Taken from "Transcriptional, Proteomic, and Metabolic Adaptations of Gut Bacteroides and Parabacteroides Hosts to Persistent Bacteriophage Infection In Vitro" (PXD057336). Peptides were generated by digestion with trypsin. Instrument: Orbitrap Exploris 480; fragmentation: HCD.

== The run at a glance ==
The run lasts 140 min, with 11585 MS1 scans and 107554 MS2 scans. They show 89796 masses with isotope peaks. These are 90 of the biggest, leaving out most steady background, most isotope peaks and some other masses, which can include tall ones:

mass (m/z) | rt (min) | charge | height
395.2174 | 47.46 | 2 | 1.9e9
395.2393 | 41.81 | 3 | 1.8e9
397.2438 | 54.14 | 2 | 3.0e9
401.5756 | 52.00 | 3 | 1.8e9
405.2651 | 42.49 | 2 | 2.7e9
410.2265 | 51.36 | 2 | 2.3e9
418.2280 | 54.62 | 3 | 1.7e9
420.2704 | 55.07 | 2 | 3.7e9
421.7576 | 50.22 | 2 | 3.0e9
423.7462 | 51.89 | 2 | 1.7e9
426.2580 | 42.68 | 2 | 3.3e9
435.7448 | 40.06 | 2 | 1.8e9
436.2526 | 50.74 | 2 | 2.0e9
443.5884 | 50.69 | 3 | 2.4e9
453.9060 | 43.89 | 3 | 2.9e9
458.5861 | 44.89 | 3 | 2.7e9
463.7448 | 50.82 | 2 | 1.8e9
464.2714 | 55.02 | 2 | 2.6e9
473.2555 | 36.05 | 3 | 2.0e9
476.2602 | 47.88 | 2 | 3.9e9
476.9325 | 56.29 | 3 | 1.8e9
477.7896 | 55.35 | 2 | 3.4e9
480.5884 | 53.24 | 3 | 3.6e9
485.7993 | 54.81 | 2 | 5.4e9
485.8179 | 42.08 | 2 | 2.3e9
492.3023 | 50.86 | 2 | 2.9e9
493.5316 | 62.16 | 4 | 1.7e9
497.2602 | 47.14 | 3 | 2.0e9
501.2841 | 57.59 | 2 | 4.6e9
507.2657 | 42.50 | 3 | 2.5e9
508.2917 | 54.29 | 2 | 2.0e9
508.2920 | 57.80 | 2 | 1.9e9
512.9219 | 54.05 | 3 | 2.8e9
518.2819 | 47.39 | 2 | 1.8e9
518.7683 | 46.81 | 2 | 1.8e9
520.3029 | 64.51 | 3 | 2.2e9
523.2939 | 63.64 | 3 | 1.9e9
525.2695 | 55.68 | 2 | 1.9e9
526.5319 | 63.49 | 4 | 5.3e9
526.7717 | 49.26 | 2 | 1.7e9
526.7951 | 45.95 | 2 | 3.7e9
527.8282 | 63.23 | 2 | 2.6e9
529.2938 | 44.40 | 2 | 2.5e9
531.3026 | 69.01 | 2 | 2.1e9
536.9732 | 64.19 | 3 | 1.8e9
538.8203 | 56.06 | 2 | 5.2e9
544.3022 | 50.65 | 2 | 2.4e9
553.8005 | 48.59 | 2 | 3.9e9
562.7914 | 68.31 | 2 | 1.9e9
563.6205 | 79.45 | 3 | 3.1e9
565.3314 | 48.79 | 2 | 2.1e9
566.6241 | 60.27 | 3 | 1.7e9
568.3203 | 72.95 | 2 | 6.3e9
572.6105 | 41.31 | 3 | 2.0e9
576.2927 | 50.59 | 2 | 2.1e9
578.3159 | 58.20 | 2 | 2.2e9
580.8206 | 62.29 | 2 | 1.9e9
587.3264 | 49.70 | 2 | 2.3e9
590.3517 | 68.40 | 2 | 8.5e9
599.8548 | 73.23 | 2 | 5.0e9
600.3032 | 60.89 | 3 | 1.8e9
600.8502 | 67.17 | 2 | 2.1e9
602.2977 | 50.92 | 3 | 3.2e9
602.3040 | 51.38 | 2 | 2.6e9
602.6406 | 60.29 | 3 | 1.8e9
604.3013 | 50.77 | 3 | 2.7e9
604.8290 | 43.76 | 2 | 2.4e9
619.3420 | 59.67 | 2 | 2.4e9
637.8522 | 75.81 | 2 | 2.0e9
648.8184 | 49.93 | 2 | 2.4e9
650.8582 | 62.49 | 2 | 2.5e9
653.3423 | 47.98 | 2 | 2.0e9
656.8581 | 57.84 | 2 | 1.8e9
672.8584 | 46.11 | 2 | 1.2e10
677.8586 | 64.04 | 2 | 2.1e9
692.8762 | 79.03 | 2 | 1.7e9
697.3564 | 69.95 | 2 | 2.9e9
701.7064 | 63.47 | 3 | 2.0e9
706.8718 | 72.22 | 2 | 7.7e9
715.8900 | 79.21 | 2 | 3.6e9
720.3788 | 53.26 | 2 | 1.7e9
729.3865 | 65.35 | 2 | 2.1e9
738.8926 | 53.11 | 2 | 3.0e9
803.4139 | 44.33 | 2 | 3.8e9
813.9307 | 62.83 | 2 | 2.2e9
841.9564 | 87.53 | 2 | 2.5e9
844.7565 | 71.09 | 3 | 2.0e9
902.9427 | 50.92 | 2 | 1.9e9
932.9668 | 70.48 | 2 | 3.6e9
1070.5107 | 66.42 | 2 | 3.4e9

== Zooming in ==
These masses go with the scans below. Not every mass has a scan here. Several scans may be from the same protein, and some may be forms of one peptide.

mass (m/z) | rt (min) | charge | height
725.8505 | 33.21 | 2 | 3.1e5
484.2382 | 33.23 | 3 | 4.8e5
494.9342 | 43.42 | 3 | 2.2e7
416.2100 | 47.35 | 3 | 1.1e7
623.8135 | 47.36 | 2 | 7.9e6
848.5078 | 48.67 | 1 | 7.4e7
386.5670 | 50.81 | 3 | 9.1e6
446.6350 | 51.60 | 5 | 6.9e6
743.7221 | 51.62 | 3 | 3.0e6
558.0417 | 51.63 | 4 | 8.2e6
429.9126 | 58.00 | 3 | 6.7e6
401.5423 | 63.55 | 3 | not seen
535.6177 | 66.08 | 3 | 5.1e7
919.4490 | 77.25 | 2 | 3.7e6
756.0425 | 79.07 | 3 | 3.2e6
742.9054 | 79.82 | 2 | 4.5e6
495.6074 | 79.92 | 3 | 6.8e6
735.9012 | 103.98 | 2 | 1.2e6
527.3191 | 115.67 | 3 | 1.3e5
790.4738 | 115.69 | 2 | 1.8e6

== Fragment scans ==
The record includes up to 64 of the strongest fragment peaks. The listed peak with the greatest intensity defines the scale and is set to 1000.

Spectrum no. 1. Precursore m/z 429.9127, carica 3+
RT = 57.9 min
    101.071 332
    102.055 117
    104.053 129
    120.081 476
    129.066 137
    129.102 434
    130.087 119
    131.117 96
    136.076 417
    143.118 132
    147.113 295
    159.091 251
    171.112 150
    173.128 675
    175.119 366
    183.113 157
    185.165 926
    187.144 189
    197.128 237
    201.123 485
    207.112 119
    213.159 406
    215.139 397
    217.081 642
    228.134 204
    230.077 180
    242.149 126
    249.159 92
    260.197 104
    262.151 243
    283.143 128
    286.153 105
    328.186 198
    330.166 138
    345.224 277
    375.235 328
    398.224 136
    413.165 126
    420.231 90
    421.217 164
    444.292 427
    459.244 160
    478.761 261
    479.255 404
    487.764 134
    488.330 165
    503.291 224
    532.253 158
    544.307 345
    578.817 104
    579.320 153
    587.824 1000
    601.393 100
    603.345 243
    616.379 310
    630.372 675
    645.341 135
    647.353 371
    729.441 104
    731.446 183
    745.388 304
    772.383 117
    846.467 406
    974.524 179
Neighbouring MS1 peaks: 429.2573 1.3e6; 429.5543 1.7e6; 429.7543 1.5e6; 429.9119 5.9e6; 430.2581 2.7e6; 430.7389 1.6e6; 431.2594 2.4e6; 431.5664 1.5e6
Proposed peptides:
1. LSLQDKDLLSR	95%
Protein: Alpha-2-macroglobulin domain-containing protein (DWX27_01035, A0AAQ0LW25, Bacteroides intestinalis)
Explained peaks: imm. Q at 101.07; a2 at 173.13; y1 at 175.12; b2-H2O at 183.11; b2 at 201.12; y2 at 262.15; y3 at 375.24; y8-H2O 2+ at 478.76; y8-NH3 2+ at 479.26; y8 2+ at 487.76; y9 2+ at 544.31; y10-H2O 2+ at 578.82; y10 2+ at 587.82; y5 at 603.35; y6 at 731.45; y7 at 846.47; y8 at 974.52

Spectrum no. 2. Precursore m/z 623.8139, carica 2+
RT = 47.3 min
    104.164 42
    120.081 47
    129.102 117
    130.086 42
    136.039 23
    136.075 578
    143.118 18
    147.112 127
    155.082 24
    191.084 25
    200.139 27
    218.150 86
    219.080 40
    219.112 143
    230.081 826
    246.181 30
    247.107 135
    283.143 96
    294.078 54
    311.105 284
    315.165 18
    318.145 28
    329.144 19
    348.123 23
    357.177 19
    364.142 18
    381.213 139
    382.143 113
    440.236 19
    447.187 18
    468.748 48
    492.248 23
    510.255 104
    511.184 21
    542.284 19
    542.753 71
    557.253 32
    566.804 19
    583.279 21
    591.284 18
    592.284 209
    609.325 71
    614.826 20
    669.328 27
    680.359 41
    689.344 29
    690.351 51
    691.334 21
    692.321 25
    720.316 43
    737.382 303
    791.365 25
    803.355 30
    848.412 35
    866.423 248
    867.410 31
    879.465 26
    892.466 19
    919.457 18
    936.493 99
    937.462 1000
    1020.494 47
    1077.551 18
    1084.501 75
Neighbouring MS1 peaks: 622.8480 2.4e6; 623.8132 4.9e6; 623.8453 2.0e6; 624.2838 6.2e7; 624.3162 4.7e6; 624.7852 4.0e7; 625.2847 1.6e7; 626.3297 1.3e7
Proposed peptides:
1. YFGPINGHDVK	99%
Protein: 1-deoxy-D-xylulose-5-phosphate synthase (dxs, A0AB37M9E9, Bacteroides intestinalis)
Explained peaks: imm. F at 120.08; y1-H2O at 129.10; y1-NH3 at 130.09; imm. Y at 136.08; y1 at 147.11; y2 at 246.18; a2 at 283.14; y8 2+ at 440.24; y9 2+ at 468.75; y10 2+ at 542.28; y6 at 669.33; y8 at 879.47; y9-NH3 at 919.46; y9 at 936.49
Likely interfering peptide: YM[Oxidation]AEGAVEYAK [z=2] - y2 at 218.15; b2 at 311.11; y3 at 381.21; b3 at 382.14; y4 at 510.26; b4 at 511.18; y5 at 609.33; y6 at 680.36; y7 at 737.38; y8 at 866.42; y9 at 937.46; y10 at 1084.50

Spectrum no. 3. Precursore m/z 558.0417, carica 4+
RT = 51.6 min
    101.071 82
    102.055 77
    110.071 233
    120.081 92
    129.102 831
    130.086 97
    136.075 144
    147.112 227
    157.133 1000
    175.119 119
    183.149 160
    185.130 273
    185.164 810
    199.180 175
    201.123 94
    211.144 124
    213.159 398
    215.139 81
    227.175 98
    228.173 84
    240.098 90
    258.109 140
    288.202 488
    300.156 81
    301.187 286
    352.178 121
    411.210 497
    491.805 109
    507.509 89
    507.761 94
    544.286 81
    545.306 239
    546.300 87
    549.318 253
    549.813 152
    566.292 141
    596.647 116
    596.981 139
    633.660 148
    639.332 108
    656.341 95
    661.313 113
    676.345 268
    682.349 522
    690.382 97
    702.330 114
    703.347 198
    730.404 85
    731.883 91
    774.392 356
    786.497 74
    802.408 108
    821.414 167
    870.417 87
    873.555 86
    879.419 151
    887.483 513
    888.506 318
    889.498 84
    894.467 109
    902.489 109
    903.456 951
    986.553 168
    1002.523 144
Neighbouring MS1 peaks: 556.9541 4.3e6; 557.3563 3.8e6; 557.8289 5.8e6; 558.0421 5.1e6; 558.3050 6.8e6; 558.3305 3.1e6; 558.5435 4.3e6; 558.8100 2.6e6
Proposed peptides:
1. AIEQAEKEKDISIAHYDLR	99%
Protein: 1-deoxy-D-xylulose-5-phosphate synthase (dxs, A0AB37M9E9, Bacteroides intestinalis)
Explained peaks: imm. Q at 101.07; imm. E at 102.06; imm. H at 110.07; imm. Y at 136.08; a2 at 157.13; y1 at 175.12; b2 at 185.13; y2 at 288.20; y5 2+ at 352.18; y4 at 566.29; y15 3+ at 596.65; y15 3+ isotope at 596.98; y16 3+ at 639.33; y17 3+ at 682.35; y5 at 703.35; y6 at 774.39; y7 at 887.48; y15 2+ at 894.47
Likely interfering peptide: IVTEQPFPGK [z=2] - y1 at 147.11; b2 at 213.16; y3 at 301.19; y5 at 545.31; y7 at 802.41; y8 at 903.46; y9 at 1002.52

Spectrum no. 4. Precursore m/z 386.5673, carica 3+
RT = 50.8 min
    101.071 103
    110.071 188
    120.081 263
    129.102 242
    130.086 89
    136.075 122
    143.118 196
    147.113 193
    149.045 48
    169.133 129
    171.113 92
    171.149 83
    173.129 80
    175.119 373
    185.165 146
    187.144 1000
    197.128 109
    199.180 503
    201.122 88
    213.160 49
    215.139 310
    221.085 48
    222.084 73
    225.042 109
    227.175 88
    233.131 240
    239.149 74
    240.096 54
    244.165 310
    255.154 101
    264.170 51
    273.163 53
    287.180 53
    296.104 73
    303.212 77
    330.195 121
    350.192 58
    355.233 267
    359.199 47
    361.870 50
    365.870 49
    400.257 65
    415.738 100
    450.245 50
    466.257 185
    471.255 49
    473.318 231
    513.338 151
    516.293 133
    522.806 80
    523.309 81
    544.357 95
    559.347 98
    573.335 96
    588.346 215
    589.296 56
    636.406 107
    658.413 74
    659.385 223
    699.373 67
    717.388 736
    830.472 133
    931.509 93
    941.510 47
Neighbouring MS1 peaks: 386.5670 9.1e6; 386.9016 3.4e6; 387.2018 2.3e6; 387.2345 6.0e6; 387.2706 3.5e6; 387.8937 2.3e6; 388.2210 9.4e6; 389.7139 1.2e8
Proposed peptides:
1. IITIEDGIRK	99%
Protein: 1-deoxy-D-xylulose-5-phosphate synthase (dxs, A0AB37M9E9, Bacteroides intestinalis)
Explained peaks: y1-H2O at 129.10; y1-NH3 at 130.09; y1 at 147.11; a2 at 199.18; b2 at 227.18; y2 at 303.21; y6-H2O 2+ at 350.19; y6 2+ at 359.20; y7 2+ at 415.74; y4 at 473.32; y9 2+ at 522.81; y9 2+ isotope at 523.31; y5 at 588.35; y6-H2O at 699.37; y6 at 717.39; y7 at 830.47; y8 at 931.51

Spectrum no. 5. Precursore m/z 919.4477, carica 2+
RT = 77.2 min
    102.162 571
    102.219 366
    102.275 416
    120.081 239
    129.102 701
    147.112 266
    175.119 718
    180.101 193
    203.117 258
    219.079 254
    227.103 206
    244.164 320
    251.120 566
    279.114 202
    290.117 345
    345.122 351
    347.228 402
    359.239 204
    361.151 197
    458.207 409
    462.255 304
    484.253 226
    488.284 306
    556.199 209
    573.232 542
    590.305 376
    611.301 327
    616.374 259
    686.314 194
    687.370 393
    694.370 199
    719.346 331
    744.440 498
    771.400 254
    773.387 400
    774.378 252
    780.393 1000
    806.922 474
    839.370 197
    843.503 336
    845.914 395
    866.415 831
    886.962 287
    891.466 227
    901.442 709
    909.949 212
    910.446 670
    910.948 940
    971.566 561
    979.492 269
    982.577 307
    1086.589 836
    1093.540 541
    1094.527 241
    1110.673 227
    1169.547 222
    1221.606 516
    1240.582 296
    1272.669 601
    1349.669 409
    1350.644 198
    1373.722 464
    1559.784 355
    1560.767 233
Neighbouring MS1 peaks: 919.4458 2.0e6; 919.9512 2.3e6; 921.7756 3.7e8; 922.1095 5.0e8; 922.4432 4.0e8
Proposed peptides:
1. SMAAQQQNIFEGMNIR	90%
Protein: 1-deoxy-D-xylulose-5-phosphate synthase (dxs, A0AB37M9E9, Bacteroides intestinalis)
Explained peaks: imm. F at 120.08; y1 at 175.12; b2 at 219.08; b3 at 290.12; b4 at 361.15; y5 at 590.31; y10 2+ at 611.30; y6 at 719.35; y7 at 866.42; p-H2O 2+ at 910.45; p-H2O 2+ isotope at 910.95; y8 at 979.49; y9 at 1093.54; y10 at 1221.61; y11 at 1349.67
Likely interfering peptide: FMGETWDQVQKEIAR [z=2] - b2 at 279.11; y3 at 359.24; y5 at 616.37; y7 at 843.50; y9 at 1086.59; y10 at 1272.67; y13 at 1559.78

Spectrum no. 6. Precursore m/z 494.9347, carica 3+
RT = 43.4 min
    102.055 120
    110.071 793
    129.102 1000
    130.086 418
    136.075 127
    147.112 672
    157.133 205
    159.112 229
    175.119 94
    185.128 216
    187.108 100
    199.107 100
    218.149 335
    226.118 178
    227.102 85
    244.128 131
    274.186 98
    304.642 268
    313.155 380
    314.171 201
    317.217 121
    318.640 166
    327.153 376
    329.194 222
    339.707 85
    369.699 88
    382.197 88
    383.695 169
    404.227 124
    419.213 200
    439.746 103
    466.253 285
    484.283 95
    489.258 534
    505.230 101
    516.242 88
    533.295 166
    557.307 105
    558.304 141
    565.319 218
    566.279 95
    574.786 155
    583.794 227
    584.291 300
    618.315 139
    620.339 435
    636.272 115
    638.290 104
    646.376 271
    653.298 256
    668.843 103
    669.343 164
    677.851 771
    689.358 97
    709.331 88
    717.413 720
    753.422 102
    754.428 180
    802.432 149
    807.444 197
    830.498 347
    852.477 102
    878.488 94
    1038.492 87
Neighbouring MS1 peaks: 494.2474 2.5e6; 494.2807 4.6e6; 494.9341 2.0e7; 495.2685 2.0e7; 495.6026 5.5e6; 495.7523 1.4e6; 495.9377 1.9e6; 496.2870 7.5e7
Proposed peptides: no confident match

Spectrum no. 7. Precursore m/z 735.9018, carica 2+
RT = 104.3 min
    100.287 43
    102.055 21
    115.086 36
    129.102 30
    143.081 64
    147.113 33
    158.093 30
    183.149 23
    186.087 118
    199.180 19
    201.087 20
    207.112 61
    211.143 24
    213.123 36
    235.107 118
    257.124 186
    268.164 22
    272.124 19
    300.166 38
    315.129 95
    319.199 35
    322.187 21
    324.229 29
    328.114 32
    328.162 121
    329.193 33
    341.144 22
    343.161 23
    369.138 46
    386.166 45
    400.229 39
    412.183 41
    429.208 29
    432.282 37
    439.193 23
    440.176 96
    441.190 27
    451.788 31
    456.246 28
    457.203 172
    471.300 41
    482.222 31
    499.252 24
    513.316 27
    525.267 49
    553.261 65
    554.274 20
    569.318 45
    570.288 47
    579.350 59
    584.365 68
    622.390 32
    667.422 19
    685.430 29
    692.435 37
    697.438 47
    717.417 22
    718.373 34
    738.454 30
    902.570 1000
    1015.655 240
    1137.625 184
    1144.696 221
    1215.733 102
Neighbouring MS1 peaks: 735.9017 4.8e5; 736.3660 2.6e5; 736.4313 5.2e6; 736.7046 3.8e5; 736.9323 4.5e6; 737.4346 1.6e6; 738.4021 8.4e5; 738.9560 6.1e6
Proposed peptides:
1. SFVPDDILALAPGR	90%
Protein: Alpha-2-macroglobulin domain-containing protein (DWX27_01035, A0AAQ0LW25, Bacteroides intestinalis)
Explained peaks: y1-NH3 at 158.09; a2 at 207.11; b2 at 235.11; y3 at 329.19; y4 at 400.23; y5 at 513.32; y11 2+ at 569.32; y7 at 697.44; y11 at 1137.63
Likely interfering peptide: AANAEIPIIFLTAK [z=2] - b2 at 143.08; y1 at 147.11; b3 at 257.12; y3 at 319.20; b4 at 328.16; y4 at 432.28; b5 at 457.20; b6 at 570.29; y5 at 579.35; y6 at 692.44; y8 at 902.57; y9 at 1015.66; y10 at 1144.70; y11 at 1215.73

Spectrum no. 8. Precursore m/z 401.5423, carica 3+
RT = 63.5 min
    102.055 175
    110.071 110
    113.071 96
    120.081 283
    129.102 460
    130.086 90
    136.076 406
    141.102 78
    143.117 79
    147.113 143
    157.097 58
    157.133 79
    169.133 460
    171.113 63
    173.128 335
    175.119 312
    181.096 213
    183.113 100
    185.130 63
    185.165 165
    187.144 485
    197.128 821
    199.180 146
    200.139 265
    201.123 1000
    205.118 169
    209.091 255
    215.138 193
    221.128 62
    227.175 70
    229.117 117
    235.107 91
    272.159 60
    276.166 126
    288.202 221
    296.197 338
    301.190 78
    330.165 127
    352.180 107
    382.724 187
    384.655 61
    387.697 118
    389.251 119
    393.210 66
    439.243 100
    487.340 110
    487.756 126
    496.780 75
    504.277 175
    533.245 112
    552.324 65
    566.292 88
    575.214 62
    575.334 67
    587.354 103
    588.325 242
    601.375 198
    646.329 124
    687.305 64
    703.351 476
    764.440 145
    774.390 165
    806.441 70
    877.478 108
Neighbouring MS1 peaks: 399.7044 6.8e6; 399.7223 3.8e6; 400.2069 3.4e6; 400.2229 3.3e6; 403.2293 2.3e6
Against scan 3, this peptide measures about 1026.53 Da lighter. Recurring here: scan 3's y1, y2, y4, y5, y5 2+ and y6.
Proposed peptides:
1. DISIAHYDLR	99%
Protein: 1-deoxy-D-xylulose-5-phosphate synthase (dxs, A0AB37M9E9, Bacteroides intestinalis)
Explained peaks: imm. H at 110.07; imm. Y at 136.08; y1 at 175.12; a2 at 201.12; b2 at 229.12; internal SIA at 272.16; y2 at 288.20; y5 2+ at 352.18; y6 2+ at 387.70; y8 2+ at 487.76; y4 at 566.29; y5 at 703.35; y6 at 774.39

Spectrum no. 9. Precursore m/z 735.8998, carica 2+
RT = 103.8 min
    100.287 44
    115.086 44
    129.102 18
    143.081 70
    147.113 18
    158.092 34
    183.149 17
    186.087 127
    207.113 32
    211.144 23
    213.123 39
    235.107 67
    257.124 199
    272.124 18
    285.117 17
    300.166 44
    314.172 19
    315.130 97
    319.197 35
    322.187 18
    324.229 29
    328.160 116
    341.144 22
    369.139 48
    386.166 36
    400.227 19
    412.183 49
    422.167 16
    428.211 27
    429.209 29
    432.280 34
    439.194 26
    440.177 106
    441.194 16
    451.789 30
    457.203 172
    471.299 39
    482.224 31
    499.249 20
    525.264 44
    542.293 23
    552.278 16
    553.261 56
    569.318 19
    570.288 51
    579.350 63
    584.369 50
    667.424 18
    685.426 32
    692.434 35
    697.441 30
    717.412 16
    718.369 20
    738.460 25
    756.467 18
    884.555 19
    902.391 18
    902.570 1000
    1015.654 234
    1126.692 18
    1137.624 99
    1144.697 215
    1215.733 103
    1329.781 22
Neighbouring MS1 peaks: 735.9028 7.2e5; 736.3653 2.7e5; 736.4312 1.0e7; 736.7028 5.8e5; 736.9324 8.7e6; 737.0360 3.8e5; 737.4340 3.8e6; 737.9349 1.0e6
The same precursor as scan 7 and at about the same time. Recurring here: scan 7's b2, y4, y7, y11 and y11 2+.
Proposed peptides:
1. SFVPDDILALAPGR	90%
Protein: Alpha-2-macroglobulin domain-containing protein (DWX27_01035, A0AAQ0LW25, Bacteroides intestinalis)
Explained peaks: y1-NH3 at 158.09; a2 at 207.11; b2 at 235.11; y4 at 400.23; y11 2+ at 569.32; y7 at 697.44; y11 at 1137.62
Likely interfering peptide: AANAEIPIIFLTAK [z=2] - b2 at 143.08; y1 at 147.11; b3 at 257.12; y3 at 319.20; b4 at 328.16; y4 at 432.28; b5 at 457.20; b6 at 570.29; y5 at 579.35; y6 at 692.43; y8 at 902.57; y9 at 1015.65; y10 at 1144.70; y11 at 1215.73; y12 at 1329.78

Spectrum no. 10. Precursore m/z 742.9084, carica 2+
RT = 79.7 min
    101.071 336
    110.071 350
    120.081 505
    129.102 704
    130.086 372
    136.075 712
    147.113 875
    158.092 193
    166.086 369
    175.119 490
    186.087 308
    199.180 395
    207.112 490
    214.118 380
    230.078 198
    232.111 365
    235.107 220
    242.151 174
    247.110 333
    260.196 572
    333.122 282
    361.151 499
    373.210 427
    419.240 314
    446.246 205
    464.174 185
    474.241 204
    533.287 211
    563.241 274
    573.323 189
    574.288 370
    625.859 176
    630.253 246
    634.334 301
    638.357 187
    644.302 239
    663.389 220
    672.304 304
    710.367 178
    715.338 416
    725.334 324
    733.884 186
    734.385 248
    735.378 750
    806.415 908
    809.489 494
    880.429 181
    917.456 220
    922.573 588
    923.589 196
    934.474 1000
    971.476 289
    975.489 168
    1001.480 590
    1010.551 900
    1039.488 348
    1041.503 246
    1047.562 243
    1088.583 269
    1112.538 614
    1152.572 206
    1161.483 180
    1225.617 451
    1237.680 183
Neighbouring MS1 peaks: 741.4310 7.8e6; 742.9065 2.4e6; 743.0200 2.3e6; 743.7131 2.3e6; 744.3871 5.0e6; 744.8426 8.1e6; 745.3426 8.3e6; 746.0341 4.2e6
Proposed peptides:
1. AYDNVIHDIAILK	99%
Protein: 1-deoxy-D-xylulose-5-phosphate synthase (dxs, A0AB37M9E9, Bacteroides intestinalis)
Explained peaks: imm. H at 110.07; y1-H2O at 129.10; y1-NH3 at 130.09; imm. Y at 136.08; y1 at 147.11; a2 at 207.11; b2 at 235.11; y2 at 260.20; b4 at 464.17; b5 at 563.24; y11 2+ at 625.86; p-NH3 2+ at 734.39; y7 at 809.49; y8 at 922.57; b9 at 1041.50; b10 at 1112.54; b11 at 1225.62
Likely interfering peptide: GGVFTSNDDNATIQATTNPFR [z=3] - y1 at 175.12; b3 at 214.12; y3 at 419.24; y5 at 634.33; y6 at 735.38; y7 at 806.42; y8 at 934.47; y9 at 1047.56

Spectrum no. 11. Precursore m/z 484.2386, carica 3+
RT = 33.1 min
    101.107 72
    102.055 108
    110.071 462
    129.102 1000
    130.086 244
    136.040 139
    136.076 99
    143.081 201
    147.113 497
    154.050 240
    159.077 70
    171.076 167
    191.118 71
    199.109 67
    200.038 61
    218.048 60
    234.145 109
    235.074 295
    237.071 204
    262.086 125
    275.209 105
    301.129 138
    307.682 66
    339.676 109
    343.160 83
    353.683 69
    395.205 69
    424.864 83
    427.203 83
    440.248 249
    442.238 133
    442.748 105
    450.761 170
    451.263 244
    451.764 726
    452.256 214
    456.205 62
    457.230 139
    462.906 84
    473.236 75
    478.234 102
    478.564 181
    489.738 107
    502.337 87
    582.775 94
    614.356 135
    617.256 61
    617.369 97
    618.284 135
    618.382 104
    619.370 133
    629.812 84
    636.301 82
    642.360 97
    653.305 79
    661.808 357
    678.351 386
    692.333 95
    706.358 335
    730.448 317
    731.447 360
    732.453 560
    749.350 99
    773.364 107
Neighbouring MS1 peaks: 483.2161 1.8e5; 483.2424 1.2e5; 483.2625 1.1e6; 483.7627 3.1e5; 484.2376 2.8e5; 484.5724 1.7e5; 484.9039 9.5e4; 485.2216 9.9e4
Proposed peptides:
1. KSAADYHPM[Oxidation]TVSK	99%
Protein: Alpha-2-macroglobulin domain-containing protein (DWX27_01035, A0AAQ0LW25, Bacteroides intestinalis)
Explained peaks: a1 at 101.11; imm. H at 110.07; y1-H2O at 129.10; y1-NH3 at 130.09; imm. Y at 136.08; y1 at 147.11; b2-NH3 at 199.11; y2 at 234.15; y6 2+ at 339.68; b8-NH3 2+ at 427.20; b5-NH3 at 456.21; p-CH4SO 3+ at 462.91; b5 at 473.24; p-H2O 3+ at 478.23; p-NH3 3+ at 478.56; y8 2+ at 489.74; y10 2+ at 582.78; y11 2+ at 618.28; b6 at 636.30; y12-NH3 2+ at 653.31; y12 2+ at 661.81; y6 at 678.35; b7 at 773.36

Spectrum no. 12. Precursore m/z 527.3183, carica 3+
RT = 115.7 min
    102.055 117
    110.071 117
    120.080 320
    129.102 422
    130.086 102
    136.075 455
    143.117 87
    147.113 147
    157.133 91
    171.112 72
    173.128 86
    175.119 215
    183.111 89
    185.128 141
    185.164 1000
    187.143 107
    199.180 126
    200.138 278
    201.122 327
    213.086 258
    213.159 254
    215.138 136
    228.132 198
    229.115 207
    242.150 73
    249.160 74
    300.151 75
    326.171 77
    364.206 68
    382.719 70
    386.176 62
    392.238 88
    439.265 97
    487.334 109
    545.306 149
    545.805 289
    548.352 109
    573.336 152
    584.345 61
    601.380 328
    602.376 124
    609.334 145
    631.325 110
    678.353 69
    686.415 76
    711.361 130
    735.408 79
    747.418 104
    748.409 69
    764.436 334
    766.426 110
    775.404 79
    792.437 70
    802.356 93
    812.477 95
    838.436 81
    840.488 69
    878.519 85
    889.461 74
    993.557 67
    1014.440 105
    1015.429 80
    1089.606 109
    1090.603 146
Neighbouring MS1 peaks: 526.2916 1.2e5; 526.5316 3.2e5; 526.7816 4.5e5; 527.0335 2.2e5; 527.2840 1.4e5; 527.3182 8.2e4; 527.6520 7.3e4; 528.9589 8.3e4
Proposed peptides:
1. DLAILTLGPIGNIAAK	90%
Protein: 1-deoxy-D-xylulose-5-phosphate synthase (dxs, A0AB37M9E9, Bacteroides intestinalis)
Explained peaks: y1-H2O at 129.10; y1-NH3 at 130.09; y1 at 147.11; y2-H2O at 200.14; a2 at 201.12; b2 at 229.12; b3 at 300.15; y8 2+ at 392.24; y6 at 573.34; y12 2+ at 584.35; y7 at 686.42; y8-NH3 at 766.43; y9 at 840.49

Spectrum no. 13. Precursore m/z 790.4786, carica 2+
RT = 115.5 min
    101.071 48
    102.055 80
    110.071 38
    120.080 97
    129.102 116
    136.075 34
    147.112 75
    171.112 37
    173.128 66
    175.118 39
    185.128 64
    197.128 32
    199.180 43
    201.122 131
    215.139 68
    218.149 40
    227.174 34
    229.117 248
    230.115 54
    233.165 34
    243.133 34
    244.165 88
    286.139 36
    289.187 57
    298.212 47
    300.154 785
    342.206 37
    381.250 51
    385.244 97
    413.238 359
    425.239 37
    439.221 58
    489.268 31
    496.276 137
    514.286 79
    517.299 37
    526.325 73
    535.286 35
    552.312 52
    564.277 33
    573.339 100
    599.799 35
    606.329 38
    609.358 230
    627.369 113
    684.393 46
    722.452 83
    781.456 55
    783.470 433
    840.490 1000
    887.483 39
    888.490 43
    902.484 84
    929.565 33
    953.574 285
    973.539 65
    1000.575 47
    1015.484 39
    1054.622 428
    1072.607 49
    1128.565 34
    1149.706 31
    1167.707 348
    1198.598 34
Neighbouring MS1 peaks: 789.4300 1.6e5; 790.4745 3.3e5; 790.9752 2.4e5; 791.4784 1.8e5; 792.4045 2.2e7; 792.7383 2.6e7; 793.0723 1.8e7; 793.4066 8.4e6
The same neutral mass as scan 12, in a different charge state and at about the same time. The peaks in common include scan 12's b2, b3, y1, y6 and y9.
Proposed peptides:
1. DLAILTLGPIGNIAAK	90%
Protein: 1-deoxy-D-xylulose-5-phosphate synthase (dxs, A0AB37M9E9, Bacteroides intestinalis)
Explained peaks: y1-H2O at 129.10; y1 at 147.11; internal LG at 171.11; internal LA at 185.13; internal LT-H2O at 197.13; internal IL-CO at 199.18; a2 at 201.12; internal LT at 215.14; y2 at 218.15; internal IL at 227.17; b2 at 229.12; y3 at 289.19; internal LAI at 298.21; b3 at 300.15; internal LGPI at 381.25; y4-NH3 at 385.24; b4 at 413.24; b5 at 526.33; y6 at 573.34; b6-H2O at 609.36; b6 at 627.37; y8 at 783.47; y9 at 840.49; y10 at 953.57; y11 at 1054.62; y12 at 1167.71

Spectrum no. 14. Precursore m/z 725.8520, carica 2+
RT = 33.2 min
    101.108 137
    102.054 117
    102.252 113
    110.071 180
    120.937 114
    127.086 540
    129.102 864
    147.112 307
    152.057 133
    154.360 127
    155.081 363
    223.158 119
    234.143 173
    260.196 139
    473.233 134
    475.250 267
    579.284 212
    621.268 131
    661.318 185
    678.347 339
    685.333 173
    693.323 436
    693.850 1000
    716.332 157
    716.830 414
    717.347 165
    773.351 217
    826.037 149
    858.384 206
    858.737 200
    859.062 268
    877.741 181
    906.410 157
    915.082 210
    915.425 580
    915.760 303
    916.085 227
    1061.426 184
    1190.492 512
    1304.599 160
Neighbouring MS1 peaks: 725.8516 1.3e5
Same neutral mass as scan 11, at another charge and at about the same time. The peaks in common include scan 11's b5, b7, y1, y2 and y6.
Proposed peptides:
1. KSAADYHPM[Oxidation]TVSK	90%
Protein: Alpha-2-macroglobulin domain-containing protein (DWX27_01035, A0AAQ0LW25, Bacteroides intestinalis)
Explained peaks: a1 at 101.11; imm. H at 110.07; y1-H2O at 129.10; y1 at 147.11; y2 at 234.14; b5 at 473.23; y6-NH3 at 661.32; y6 at 678.35; p-CH4SO 2+ at 693.85; p-NH3 2+ at 717.35; b7 at 773.35; b12 at 1304.60

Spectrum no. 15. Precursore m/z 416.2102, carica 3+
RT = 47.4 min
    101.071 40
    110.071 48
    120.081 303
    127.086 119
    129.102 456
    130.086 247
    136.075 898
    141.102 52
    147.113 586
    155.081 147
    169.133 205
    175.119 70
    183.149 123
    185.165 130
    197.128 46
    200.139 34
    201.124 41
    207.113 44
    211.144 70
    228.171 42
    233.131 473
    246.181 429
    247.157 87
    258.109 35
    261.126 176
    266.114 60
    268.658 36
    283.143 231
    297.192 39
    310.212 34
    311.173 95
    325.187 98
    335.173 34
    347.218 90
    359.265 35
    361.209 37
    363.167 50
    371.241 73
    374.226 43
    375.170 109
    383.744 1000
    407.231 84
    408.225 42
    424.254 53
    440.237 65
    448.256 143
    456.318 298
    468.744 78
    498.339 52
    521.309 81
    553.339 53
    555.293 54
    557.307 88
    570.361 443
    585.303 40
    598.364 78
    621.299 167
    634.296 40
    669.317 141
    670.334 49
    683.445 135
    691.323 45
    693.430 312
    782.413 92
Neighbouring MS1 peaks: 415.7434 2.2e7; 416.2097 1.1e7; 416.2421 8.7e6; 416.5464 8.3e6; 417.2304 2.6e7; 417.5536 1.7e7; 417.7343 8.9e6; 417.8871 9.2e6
The same neutral mass as scan 2, in a different charge state and at about the same time. The peaks in common include scan 2's y1, y2, y8 2+ and y9 2+.
Proposed peptides:
1. YFGPINGHDVK	99%
Protein: 1-deoxy-D-xylulose-5-phosphate synthase (dxs, A0AB37M9E9, Bacteroides intestinalis)
Explained peaks: imm. H at 110.07; imm. F at 120.08; y1-H2O at 129.10; y1-NH3 at 130.09; imm. Y at 136.08; y1 at 147.11; y2-H2O at 228.17; y2 at 246.18; a2 at 283.14; internal PIN at 325.19; y6 2+ at 335.17; y3 at 361.21; y8 2+ at 440.24; y9 2+ at 468.74; y5 at 555.29; internal PINGHD at 634.30; y7 at 782.41
Likely interfering peptide: M[Oxidation]INPIVK [z=2] - b2 at 261.13; y3 at 359.27; b3 at 375.17; y4 at 456.32; y5 at 570.36; b5 at 585.30; y6 at 683.45

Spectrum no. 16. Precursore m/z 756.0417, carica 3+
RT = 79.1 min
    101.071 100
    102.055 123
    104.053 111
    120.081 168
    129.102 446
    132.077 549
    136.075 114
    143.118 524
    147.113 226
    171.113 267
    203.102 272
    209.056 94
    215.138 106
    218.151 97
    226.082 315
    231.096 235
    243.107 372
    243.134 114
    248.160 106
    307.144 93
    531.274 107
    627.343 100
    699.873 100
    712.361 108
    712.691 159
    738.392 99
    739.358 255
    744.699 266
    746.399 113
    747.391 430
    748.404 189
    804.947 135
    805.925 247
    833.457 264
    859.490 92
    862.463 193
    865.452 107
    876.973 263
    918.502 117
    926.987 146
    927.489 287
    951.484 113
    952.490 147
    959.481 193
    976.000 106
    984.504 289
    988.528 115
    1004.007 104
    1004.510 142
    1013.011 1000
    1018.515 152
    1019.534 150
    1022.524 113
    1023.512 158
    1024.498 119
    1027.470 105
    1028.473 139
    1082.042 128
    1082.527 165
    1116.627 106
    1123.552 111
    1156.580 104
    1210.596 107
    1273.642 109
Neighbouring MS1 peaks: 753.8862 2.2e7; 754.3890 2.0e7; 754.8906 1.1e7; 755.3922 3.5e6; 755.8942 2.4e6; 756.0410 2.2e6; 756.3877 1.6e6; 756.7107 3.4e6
Proposed peptides:
1. TETASYNLLNSISDPEDLRK	60%
Protein: 1-deoxy-D-xylulose-5-phosphate synthase (dxs, A0AB37M9E9, Bacteroides intestinalis), if the peptide is right
Explained peaks: imm. E at 102.06; y1-H2O at 129.10; imm. Y at 136.08; y1 at 147.11; a2 at 203.10; b2 at 231.10; y8 at 959.48; y18 2+ at 1018.52; y11 at 1273.64

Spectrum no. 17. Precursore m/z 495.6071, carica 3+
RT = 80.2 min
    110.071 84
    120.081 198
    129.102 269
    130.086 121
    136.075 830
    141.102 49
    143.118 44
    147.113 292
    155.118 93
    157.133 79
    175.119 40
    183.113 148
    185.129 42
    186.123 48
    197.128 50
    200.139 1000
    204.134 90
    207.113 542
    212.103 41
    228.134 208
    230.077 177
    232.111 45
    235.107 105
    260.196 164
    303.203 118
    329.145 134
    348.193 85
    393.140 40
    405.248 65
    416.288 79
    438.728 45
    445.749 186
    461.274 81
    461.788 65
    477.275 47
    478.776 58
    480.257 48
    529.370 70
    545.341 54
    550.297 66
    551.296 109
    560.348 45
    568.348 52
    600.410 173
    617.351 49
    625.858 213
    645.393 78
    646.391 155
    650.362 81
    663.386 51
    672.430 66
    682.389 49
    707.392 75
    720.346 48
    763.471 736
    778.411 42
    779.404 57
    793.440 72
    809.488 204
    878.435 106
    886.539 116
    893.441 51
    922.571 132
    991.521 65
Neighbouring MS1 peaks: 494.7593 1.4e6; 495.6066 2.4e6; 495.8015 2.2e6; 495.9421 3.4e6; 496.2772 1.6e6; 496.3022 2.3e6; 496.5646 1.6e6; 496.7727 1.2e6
Same neutral mass as scan 10, at another charge and at about the same time. Recurring here: scan 10's b2, y1, y2, y7, y8 and y11 2+.
Proposed peptides:
1. AYDNVIHDIAILK	99%
Protein: 1-deoxy-D-xylulose-5-phosphate synthase (dxs, A0AB37M9E9, Bacteroides intestinalis)
Explained peaks: imm. H at 110.07; y1-H2O at 129.10; y1-NH3 at 130.09; imm. Y at 136.08; y1 at 147.11; a2 at 207.11; b2 at 235.11; y2 at 260.20; internal DNV at 329.15; internal YDN at 393.14; y7 2+ at 405.25; y8 2+ at 461.79; y10 2+ at 568.35; y11-NH3 2+ at 617.35; y11 2+ at 625.86; y6 at 672.43; y12 2+ at 707.39; y7 at 809.49; y8 at 922.57

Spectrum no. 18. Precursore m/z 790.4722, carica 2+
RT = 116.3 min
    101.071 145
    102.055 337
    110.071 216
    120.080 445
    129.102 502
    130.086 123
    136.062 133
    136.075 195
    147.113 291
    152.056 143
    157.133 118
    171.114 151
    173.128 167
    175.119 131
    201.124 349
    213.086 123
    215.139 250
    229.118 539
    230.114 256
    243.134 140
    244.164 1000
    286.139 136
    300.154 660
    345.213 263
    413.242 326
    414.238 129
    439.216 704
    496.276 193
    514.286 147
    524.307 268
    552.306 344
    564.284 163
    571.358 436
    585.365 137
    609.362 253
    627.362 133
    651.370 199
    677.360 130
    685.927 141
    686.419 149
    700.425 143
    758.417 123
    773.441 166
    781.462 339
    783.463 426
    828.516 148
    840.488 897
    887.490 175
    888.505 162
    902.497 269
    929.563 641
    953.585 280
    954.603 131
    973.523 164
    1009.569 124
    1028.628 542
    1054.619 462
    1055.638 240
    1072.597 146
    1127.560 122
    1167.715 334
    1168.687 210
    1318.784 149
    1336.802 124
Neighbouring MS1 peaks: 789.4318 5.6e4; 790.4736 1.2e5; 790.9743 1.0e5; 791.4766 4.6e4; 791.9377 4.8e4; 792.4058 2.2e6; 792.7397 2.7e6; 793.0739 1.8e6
The same neutral mass as scan 12, in a different charge state. Recurring here: scan 12's b2, b3, y1, y7 and y9.
Proposed peptides:
1. DLAILTLGPIGNIAAK	99%
Protein: 1-deoxy-D-xylulose-5-phosphate synthase (dxs, A0AB37M9E9, Bacteroides intestinalis)
Explained peaks: y1-H2O at 129.10; y1-NH3 at 130.09; y1 at 147.11; a2 at 201.12; b2 at 229.12; b3 at 300.15; b4 at 413.24; b6-H2O at 609.36; b6 at 627.36; y7 at 686.42; p-H2O 2+ at 781.46; y8 at 783.46; y9 at 840.49; y10 at 953.59; y11 at 1054.62; y12 at 1167.72

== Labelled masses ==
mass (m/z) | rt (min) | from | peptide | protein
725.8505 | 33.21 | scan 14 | KSAADYHPM[Oxidation]TVSK | Alpha-2-macroglobulin domain-containing protein (A0AAQ0LW25)
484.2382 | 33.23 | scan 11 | KSAADYHPM[Oxidation]TVSK | Alpha-2-macroglobulin domain-containing protein (A0AAQ0LW25)
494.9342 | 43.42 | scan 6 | not assigned | -
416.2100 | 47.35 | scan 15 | YFGPINGHDVK | dxs
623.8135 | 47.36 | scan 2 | YFGPINGHDVK | dxs
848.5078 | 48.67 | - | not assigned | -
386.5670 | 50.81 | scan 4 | IITIEDGIRK | dxs
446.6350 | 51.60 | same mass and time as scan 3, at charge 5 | AIEQAEKEKDISIAHYDLR | dxs
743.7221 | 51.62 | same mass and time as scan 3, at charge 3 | AIEQAEKEKDISIAHYDLR | dxs
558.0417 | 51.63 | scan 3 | AIEQAEKEKDISIAHYDLR | dxs
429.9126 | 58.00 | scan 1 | LSLQDKDLLSR | Alpha-2-macroglobulin domain-containing protein (A0AAQ0LW25)
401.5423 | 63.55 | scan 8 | DISIAHYDLR | dxs
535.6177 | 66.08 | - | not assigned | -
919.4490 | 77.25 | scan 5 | SMAAQQQNIFEGMNIR | dxs
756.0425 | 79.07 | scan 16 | TETASYNLLNSISDPEDLRK (uncertain) | dxs, if the peptide is right
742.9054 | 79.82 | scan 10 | AYDNVIHDIAILK | dxs
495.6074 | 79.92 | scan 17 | AYDNVIHDIAILK | dxs
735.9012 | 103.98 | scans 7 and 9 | SFVPDDILALAPGR | Alpha-2-macroglobulin domain-containing protein (A0AAQ0LW25)
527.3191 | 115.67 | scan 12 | DLAILTLGPIGNIAAK | dxs
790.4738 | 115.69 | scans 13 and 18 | DLAILTLGPIGNIAAK | dxs

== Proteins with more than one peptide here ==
- Scans 1, 7, 9, 11 and 14: 3 peptides of Alpha-2-macroglobulin domain-containing protein (DWX27_01035, A0AAQ0LW25, Bacteroides intestinalis). These scans cover residues 149-172 and 826-839 of its 1889 residues.
- Scans 2, 3, 4, 5, 8, 10, 12, 13, 15, 17 and 18: 7 peptides of 1-deoxy-D-xylulose-5-phosphate synthase (dxs, A0AB37M9E9, Bacteroides intestinalis). These scans cover residues 240-266, 407-419, 514-548 and 568-577 of its 635 residues. Scan 16 may belong here too.